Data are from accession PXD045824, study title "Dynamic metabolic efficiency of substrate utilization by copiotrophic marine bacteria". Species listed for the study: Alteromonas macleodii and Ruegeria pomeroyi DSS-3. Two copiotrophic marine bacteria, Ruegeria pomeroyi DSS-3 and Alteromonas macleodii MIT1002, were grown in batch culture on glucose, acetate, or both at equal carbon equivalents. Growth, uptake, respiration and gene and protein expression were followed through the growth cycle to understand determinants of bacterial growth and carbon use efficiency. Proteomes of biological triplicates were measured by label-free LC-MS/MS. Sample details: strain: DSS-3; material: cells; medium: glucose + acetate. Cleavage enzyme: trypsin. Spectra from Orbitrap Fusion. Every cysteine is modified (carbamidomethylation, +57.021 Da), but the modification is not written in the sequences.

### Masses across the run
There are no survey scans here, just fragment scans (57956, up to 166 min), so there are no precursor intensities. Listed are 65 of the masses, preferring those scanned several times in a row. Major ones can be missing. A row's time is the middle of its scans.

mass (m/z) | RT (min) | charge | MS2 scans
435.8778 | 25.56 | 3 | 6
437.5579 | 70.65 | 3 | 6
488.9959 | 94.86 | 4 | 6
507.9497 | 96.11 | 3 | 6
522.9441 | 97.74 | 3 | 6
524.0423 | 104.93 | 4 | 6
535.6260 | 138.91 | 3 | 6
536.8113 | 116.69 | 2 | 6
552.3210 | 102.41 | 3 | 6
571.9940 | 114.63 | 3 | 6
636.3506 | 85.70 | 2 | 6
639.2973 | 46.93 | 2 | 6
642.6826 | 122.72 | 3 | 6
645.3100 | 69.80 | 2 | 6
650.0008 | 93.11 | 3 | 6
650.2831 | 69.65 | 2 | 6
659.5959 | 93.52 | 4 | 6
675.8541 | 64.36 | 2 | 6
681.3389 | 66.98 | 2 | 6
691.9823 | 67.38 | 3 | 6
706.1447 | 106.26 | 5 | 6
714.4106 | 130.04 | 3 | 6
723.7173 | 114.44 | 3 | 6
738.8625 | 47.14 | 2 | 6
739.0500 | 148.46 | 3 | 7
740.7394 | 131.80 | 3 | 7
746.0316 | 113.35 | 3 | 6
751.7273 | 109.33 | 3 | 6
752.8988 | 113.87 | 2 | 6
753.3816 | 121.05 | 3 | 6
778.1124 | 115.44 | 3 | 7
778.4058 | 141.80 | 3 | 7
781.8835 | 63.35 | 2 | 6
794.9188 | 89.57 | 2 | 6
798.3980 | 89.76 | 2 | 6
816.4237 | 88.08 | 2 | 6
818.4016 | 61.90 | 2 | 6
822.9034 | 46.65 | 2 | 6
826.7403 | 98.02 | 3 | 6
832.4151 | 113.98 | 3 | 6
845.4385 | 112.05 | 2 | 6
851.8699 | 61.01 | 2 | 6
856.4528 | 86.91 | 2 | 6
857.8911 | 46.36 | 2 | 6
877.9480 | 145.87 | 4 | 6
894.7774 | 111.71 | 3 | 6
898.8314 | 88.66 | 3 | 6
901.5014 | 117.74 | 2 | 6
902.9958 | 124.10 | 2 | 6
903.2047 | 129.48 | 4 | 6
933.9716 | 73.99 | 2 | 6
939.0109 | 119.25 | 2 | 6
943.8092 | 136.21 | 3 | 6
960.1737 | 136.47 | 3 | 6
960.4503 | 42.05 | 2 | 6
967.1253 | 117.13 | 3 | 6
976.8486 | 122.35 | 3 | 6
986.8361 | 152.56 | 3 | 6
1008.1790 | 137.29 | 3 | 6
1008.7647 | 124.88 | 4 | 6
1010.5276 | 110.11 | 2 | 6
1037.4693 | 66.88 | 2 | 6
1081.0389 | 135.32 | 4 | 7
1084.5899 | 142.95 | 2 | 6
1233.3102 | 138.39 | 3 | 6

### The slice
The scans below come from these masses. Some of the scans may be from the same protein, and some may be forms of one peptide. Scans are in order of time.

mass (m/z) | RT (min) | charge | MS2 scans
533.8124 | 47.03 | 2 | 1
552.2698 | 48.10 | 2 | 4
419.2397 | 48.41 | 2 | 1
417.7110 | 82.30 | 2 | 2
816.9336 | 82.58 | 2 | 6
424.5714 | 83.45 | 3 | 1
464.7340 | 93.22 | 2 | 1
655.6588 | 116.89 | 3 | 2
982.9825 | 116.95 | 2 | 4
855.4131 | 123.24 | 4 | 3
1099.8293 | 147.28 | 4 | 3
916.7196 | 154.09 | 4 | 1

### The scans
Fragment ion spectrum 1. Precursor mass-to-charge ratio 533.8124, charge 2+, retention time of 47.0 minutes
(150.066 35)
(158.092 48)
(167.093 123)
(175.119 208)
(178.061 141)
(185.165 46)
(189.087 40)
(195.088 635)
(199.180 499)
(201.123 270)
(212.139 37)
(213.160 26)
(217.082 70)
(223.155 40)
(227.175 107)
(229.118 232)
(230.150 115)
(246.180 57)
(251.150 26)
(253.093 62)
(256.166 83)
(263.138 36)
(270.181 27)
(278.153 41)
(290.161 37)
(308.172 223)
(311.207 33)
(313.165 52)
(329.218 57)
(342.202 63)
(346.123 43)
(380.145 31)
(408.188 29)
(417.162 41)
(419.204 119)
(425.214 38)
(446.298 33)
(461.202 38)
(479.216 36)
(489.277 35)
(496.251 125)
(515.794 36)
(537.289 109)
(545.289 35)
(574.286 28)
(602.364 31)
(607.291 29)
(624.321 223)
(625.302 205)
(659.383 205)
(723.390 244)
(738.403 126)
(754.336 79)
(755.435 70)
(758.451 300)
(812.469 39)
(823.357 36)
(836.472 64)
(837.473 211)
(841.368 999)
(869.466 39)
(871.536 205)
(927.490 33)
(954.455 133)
Sequence: GHIVGIVTNR via the M+1 peak (good)
Protein: Inosine-5'-monophosphate dehydrogenase (guaB, Q5LRT5)
Fragment matches: {"y(1)": 175.119, "y(4)": 489.277, "y(5)": 602.364, "y(6)": 659.383, "y(7)": 758.451, "y(8)": 871.536, "b(2)": 195.088, "b(3)": 308.172, "y(1)-NH3": 158.092, "b(3)-H2O": 290.161, "a(2)": 167.093, "int. IVG": 270.181}
Likely interfering peptide: IISEEAYSR/2 at m/z 534.27, with b(2) 227.175, y(3) 425.214, y(4) 496.251, y(6) 754.336, y(7) 841.368, y(8) 954.455

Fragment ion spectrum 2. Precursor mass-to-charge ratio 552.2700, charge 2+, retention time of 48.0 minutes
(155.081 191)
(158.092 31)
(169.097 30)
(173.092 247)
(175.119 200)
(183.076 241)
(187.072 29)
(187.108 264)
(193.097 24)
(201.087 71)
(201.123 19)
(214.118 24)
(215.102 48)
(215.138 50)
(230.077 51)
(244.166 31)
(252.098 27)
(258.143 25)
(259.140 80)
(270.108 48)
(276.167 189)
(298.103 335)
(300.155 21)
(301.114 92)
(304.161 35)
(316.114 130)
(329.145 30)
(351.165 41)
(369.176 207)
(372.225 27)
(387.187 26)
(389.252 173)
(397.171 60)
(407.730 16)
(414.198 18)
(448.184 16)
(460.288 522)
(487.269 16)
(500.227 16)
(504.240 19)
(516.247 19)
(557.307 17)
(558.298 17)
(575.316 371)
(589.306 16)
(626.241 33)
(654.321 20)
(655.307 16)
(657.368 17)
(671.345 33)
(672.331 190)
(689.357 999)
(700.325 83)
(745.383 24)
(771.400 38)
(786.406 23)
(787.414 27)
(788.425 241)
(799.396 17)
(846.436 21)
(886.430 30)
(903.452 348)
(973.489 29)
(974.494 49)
Sequence: EADVNDALTR (firm)
Protein: DNA-directed RNA polymerase subunit beta (rpoB, Q5LMQ5)
Fragment matches: {"y(1)": 175.119, "y(2)": 276.167, "y(3)": 389.252, "y(4)": 460.288, "y(5)": 575.316, "y(6)": 689.357, "y(7)": 788.425, "y(8)": 903.452, "y(9)": 974.494, "b(2)": 201.087, "b(3)": 316.114, "y(1)-NH3": 158.092, "y(2)-NH3": 259.140, "y(3)-NH3": 372.225, "y(5)-H2O": 557.307, "y(6)-H2O": 671.345, "y(6)-NH3": 672.331, "y(7)-NH3": 771.400, "y(8)-NH3": 886.430, "b(2)-H2O": 183.076, "b(3)-H2O": 298.103, "b(4)-H2O": 397.171, "b(6)-H2O": 626.241, "a(2)": 173.092, "int. AD": 187.072, "int. DV-CO": 187.108, "int. VN": 214.118, "int. DV": 215.102, "int. LT": 215.138, "int. ND": 230.077, "int. DAL": 300.155, "int. NDA": 301.114, "int. DVN": 329.145, "int. NDAL": 414.198}
Likely interfering peptide: SGLTGLADNQK/2 at m/z 552.29, with b(3) 258.143, y(4) 504.240, y(7) 745.383, y(8) 846.436

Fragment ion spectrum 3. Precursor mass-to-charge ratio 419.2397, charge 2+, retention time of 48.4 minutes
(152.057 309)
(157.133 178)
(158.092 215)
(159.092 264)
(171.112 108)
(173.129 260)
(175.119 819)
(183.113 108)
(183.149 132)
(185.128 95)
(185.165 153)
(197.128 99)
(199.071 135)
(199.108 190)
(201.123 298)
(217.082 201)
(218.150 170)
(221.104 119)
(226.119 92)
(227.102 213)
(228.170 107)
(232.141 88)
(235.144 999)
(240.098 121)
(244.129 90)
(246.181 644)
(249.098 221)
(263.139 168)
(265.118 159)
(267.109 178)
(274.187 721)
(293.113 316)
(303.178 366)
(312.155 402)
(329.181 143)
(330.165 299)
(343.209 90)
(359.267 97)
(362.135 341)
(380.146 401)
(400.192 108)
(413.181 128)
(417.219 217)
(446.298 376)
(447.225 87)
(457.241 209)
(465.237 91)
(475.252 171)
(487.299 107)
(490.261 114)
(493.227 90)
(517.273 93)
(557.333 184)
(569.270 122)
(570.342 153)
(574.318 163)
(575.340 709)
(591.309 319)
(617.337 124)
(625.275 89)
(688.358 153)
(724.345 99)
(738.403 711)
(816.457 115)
Sequence: VYESIVK (firm)
Protein: DNA-directed RNA polymerase subunit beta (rpoB, Q5LMQ5)
Fragment matches: {"y(2)": 246.181, "y(3)": 359.267, "y(4)": 446.298, "y(5)": 575.340, "y(6)": 738.403, "b(2)": 263.139, "y(2)-H2O": 228.170, "y(5)-H2O": 557.333, "a(2)": 235.144, "int. ESI-H2O": 312.155, "int. ESI": 330.165, "int. YES-H2O": 362.135, "int. YES": 380.146, "int. YESI": 493.227}

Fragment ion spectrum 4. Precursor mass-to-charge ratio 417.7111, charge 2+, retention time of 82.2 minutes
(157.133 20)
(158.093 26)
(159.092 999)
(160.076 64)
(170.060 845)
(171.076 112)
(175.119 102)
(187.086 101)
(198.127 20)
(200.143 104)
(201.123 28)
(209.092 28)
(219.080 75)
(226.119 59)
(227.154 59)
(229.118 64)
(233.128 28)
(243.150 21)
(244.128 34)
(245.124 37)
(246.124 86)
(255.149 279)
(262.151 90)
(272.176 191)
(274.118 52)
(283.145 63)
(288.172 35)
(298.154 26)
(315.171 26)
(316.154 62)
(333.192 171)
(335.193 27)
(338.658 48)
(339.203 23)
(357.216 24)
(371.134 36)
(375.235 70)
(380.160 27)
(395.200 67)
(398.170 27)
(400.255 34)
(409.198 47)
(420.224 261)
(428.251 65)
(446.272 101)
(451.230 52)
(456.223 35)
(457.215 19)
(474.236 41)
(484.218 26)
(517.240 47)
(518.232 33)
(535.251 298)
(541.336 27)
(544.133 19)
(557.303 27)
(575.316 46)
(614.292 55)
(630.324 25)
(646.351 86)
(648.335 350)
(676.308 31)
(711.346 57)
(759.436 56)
Sequence: MAADISAR (good)
Protein: DUF6538 domain-containing protein (SPOA0089, Q5LLD8)
Fragment matches: {"y(1)": 175.119, "y(3)": 333.192, "y(4)": 446.272, "b(3)": 274.118, "y(1)-NH3": 158.093, "b(4)-H2O": 371.134, "b(5)-H2O": 484.218, "a(3)": 246.124, "p-NH3++": 409.198}
Likely interfering peptide: DMDKLAEALSR/3 at m/z 416.88, with y(2) 262.151, y(3) 375.235, y(5) 575.316, y(6) 646.351, y(7) 759.436

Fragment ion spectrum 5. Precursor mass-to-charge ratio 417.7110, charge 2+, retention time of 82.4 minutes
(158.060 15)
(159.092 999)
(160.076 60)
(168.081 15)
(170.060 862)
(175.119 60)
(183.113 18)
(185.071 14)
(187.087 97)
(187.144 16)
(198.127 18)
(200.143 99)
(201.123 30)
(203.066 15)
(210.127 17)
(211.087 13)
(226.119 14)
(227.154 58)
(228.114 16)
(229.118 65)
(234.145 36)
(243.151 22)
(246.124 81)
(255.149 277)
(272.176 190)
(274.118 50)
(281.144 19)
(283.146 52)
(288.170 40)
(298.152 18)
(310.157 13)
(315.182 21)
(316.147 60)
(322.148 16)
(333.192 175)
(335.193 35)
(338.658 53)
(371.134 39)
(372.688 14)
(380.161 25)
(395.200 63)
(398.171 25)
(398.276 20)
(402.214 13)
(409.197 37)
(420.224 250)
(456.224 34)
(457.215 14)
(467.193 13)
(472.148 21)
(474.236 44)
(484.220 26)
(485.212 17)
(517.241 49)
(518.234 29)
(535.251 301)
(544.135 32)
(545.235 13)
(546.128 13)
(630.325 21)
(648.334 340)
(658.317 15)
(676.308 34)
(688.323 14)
Same precursor as scan 4 and at about the same time. The peaks in common include scan 4's b(3), y(1) and y(3).
Sequence: MAADISAR (fair)
Protein: DUF6538 domain-containing protein (SPOA0089, Q5LLD8), if the peptide is right
Fragment matches: {"y(1)": 175.119, "y(3)": 333.192, "b(3)": 274.118, "y(3)-H2O": 315.182, "b(2)-H2O": 185.071, "b(4)-H2O": 371.134, "b(5)-H2O": 484.220, "a(3)": 246.124, "p-NH3++": 409.197}

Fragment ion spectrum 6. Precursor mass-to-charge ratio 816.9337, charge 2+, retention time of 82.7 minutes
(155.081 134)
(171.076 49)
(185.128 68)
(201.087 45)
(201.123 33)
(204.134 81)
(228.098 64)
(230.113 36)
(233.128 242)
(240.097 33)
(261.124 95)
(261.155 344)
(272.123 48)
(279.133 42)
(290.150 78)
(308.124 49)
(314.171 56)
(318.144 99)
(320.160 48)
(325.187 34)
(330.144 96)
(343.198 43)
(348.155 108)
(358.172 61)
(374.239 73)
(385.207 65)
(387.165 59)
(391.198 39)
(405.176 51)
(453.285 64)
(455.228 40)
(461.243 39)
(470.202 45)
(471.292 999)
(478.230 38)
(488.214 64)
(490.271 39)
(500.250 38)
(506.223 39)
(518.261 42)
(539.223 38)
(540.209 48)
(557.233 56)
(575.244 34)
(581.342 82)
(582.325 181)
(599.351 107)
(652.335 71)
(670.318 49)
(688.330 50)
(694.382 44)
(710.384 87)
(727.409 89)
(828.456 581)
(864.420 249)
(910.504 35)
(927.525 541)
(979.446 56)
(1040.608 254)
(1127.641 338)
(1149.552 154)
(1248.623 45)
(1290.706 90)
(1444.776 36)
Sequence: STGPYSLVTQQPLGGK (firm)
Protein: DNA-directed RNA polymerase subunit beta (rpoB, Q5LMQ5)
Fragment matches: {"y(2)": 204.134, "y(3)": 261.155, "y(4)": 374.239, "y(5)": 471.292, "y(6)": 599.351, "y(7)": 727.409, "y(8)": 828.456, "y(9)": 927.525, "y(10)": 1040.608, "y(11)": 1127.641, "y(12)": 1290.706, "y(13)++": 694.382, "y(14)": 1444.776, "b(5)": 506.223, "y(6)-NH3": 582.325, "y(7)-NH3": 710.384, "y(9)-NH3": 910.504, "b(2)-H2O": 171.076, "b(3)-H2O": 228.098, "b(5)-H2O": 488.214, "b(6)-H2O": 575.244, "b(7)-H2O": 688.330, "a(5)": 478.230, "int. GP": 155.081, "int. SL": 201.123, "int. TQ": 230.113, "int. PY-CO": 233.128, "int. PY": 261.124, "int. GPY": 318.144, "int. PLGG": 325.187, "int. PYS-H2O": 330.144, "int. PYS": 348.155, "int. TQQ": 358.172, "int. GPYS": 405.176}

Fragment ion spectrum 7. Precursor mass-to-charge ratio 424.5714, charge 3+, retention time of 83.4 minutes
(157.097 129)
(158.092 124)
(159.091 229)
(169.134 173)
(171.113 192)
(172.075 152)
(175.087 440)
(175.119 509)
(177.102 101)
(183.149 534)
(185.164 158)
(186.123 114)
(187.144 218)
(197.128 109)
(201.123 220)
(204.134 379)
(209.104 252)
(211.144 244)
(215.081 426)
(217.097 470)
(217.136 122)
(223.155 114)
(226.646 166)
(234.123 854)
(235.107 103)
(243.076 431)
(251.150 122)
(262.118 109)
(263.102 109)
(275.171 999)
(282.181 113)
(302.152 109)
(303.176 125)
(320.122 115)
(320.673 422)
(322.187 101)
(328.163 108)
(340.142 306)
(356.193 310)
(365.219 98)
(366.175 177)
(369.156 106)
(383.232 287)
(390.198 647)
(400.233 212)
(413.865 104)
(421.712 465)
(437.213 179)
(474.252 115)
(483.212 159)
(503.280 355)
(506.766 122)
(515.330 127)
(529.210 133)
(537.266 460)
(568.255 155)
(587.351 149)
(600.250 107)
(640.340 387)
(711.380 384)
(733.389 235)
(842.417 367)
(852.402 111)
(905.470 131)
Sequence: GVPIATPVFDGAK (firm)
Protein: DNA-directed RNA polymerase subunit beta (rpoB, Q5LMQ5)
Fragment matches: {"y(3)": 275.171, "y(4)": 390.198, "y(5)": 537.266, "y(7)": 733.389, "y(9)": 905.470, "b(2)": 157.097, "y(2)-NH3": 201.123}
Likely interfering peptide: NFGIMAHIDAGK/3 at m/z 425.22, with y(2) 204.134, b(2) 262.118, y(5) 503.280, y(6) 640.340, y(7) 711.380, y(8) 842.417

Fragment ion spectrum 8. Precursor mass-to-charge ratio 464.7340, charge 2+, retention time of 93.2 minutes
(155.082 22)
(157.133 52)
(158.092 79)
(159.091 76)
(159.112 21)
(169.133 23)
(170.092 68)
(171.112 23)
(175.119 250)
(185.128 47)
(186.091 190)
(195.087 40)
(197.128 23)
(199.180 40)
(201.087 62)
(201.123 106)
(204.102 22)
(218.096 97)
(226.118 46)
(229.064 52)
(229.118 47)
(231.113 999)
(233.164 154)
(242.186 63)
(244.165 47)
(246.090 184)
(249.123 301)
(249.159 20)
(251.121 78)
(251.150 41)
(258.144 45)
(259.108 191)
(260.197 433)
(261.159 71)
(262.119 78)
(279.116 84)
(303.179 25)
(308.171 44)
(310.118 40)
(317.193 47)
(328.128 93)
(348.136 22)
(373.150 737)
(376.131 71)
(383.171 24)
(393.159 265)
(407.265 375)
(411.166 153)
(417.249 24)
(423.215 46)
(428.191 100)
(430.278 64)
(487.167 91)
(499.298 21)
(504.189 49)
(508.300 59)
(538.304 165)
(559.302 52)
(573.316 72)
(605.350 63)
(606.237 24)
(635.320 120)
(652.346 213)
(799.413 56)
Sequence: EFNMFLK (firm)
Protein: Dienelactone hydrolase family protein (HW564_19440, A0A850LM02)
Fragment matches: {"y(2)": 260.197, "y(3)": 407.265, "y(4)": 538.304, "y(5)": 652.346, "y(6)": 799.413, "y(2)-H2O": 242.186, "y(5)-NH3": 635.320, "b(2)-H2O": 259.108, "b(3)-H2O": 373.150, "b(4)-H2O": 504.189, "a(2)": 249.123, "int. FNM": 393.159}

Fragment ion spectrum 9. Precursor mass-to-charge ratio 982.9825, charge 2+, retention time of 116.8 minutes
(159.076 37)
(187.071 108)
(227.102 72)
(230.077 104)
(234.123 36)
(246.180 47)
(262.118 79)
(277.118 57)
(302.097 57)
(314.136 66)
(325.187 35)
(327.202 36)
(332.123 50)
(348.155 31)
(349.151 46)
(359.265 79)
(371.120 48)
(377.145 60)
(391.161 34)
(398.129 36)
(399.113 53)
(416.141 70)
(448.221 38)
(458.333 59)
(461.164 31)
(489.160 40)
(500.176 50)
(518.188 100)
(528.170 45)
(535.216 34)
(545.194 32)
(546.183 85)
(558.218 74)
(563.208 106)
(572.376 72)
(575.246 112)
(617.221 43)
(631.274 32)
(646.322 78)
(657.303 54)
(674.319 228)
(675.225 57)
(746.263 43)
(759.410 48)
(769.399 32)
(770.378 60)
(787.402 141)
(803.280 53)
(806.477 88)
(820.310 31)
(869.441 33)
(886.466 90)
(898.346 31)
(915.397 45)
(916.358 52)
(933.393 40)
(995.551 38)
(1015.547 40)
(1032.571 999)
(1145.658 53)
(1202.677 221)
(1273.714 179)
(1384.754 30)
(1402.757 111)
Sequence: GEDNFEAGIPESFNVLVK (firm)
Protein: DNA-directed RNA polymerase subunit beta (rpoB, Q5LMQ5)
Fragment matches: {"y(2)": 246.180, "y(3)": 359.265, "y(4)": 458.333, "y(5)": 572.376, "y(7)": 806.477, "y(9)": 1032.571, "y(10)": 1145.658, "y(11)": 1202.677, "y(12)": 1273.714, "y(13)": 1402.757, "b(2)": 187.071, "b(3)": 302.097, "b(4)": 416.141, "b(5)": 563.208, "b(8)": 820.310, "b(9)": 933.393, "y(9)-NH3": 1015.547, "y(13)-H2O": 1384.754, "b(4)-H2O": 398.129, "b(4)-NH3": 399.113, "b(5)-H2O": 545.194, "b(5)-NH3": 546.183, "b(6)-NH3": 675.225, "b(7)-NH3": 746.263, "b(8)-NH3": 803.280, "a(2)": 159.076, "a(5)": 535.216, "int. PE": 227.102, "int. DN": 230.077, "int. NF-CO": 234.123, "int. NF": 262.118, "int. FE": 277.118, "int. PES": 314.136, "int. NVL": 327.202, "int. FEA": 348.155, "int. SFN": 349.151, "int. DNF": 377.145, "int. NFE": 391.161, "int. SFNV": 448.221, "int. PESFN": 575.246}

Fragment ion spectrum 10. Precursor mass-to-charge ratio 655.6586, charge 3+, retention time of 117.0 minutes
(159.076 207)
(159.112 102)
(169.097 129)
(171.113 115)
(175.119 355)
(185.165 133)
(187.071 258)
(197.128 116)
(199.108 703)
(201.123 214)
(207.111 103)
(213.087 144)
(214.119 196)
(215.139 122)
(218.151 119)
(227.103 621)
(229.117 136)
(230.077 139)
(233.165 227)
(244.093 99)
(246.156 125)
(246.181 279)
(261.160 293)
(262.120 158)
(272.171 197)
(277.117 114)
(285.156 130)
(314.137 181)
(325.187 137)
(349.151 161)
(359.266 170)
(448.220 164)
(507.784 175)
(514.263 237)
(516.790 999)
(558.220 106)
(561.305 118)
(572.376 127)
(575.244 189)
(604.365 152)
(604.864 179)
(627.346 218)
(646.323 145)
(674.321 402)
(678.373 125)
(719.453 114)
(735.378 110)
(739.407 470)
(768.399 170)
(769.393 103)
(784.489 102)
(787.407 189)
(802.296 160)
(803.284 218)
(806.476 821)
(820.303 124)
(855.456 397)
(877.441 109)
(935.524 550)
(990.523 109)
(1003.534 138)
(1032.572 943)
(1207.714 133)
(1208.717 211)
The same neutral mass as scan 9, at another charge and at about the same time. Shared peaks include that scan's b(2), b(8), y(2), y(3), y(5), y(7) and y(9).
Sequence: GEDNFEAGIPESFNVLVK (firm)
Protein: DNA-directed RNA polymerase subunit beta (rpoB, Q5LMQ5)
Fragment matches: {"y(2)": 246.181, "y(3)": 359.266, "y(5)": 572.376, "y(7)": 806.476, "y(8)": 935.524, "y(9)": 1032.572, "y(9)++": 516.790, "b(2)": 187.071, "b(8)": 820.303, "y(9)-H2O++": 507.784, "b(8)-H2O": 802.296, "b(8)-NH3": 803.284, "a(2)": 159.076, "int. PES": 314.137, "int. SFN": 349.151, "int. SFNV": 448.220, "int. PESFN": 575.244}

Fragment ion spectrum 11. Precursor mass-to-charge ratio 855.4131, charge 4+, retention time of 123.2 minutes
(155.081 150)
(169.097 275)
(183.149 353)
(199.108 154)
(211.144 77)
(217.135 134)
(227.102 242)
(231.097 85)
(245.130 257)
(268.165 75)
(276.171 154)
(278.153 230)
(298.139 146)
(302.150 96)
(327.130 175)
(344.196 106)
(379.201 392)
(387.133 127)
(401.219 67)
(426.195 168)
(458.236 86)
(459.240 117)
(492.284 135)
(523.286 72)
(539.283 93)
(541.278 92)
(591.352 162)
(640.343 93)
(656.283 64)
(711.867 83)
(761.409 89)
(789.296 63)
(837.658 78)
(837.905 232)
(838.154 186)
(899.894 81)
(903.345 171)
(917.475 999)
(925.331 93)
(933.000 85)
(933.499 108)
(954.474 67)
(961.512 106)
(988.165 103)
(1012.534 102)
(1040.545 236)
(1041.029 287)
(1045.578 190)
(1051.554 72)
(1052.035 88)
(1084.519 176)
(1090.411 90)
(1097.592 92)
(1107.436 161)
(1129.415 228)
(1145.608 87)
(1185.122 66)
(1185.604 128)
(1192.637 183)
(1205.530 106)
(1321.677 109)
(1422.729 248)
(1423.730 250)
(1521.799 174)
Sequence: none found

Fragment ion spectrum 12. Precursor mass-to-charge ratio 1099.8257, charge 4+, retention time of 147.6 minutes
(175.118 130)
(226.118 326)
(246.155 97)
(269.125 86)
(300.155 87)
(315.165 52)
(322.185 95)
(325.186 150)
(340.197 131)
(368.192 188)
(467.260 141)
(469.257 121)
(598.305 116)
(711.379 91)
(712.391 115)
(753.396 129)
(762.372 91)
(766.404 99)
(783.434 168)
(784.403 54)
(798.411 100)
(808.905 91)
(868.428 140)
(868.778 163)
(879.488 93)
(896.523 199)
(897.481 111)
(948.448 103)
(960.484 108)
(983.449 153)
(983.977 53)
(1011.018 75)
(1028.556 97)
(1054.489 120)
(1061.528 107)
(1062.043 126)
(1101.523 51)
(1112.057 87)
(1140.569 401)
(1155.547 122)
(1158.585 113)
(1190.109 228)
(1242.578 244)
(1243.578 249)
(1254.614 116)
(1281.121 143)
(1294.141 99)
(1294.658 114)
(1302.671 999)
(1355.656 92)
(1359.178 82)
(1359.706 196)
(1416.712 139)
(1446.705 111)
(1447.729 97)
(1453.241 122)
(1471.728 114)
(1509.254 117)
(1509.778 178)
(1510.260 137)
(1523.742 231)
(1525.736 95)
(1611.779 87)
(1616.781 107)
Sequence: no confident match

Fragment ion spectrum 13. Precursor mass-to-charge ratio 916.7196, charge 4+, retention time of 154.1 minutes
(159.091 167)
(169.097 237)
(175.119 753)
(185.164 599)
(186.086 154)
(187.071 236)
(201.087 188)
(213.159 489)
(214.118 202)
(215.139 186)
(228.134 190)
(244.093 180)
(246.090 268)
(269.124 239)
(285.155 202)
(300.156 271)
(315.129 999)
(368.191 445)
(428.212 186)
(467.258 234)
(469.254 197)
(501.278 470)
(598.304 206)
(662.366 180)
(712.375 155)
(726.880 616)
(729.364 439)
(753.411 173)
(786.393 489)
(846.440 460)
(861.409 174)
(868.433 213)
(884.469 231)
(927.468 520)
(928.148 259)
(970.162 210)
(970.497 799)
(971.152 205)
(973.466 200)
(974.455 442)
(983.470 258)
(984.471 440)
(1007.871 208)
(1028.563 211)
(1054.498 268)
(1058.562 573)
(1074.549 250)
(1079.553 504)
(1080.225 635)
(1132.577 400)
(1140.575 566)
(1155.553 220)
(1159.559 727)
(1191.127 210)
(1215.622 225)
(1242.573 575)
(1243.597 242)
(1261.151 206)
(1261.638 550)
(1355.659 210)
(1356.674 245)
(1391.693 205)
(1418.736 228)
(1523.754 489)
Sequence: no reliable match

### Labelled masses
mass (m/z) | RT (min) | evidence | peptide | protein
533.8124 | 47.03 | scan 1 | GHIVGIVTNR via the M+1 peak | guaB
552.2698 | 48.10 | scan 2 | EADVNDALTR | rpoB
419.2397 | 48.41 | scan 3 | VYESIVK | rpoB
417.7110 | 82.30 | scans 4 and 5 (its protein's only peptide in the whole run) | MAADISAR | DUF6538 domain-containing protein (Q5LLD8) (rests on one peptide)
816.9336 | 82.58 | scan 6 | STGPYSLVTQQPLGGK | rpoB
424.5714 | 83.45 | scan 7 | GVPIATPVFDGAK | rpoB
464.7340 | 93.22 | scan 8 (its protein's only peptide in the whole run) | EFNMFLK | Dienelactone hydrolase family protein (A0A850LM02) (rests on one peptide)
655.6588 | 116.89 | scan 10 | GEDNFEAGIPESFNVLVK | rpoB
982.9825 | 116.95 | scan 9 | GEDNFEAGIPESFNVLVK | rpoB
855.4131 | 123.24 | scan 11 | unassigned | -
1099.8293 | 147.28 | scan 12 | unassigned | -
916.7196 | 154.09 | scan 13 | unassigned | -

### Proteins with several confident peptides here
- Scans 2, 3, 6, 7, 9 and 10: 5 peptides of DNA-directed RNA polymerase subunit beta (rpoB, Q5LMQ5). These scans cover residues 1211-1233, 1279-1294 and 1336-1360 of its 1378 residues.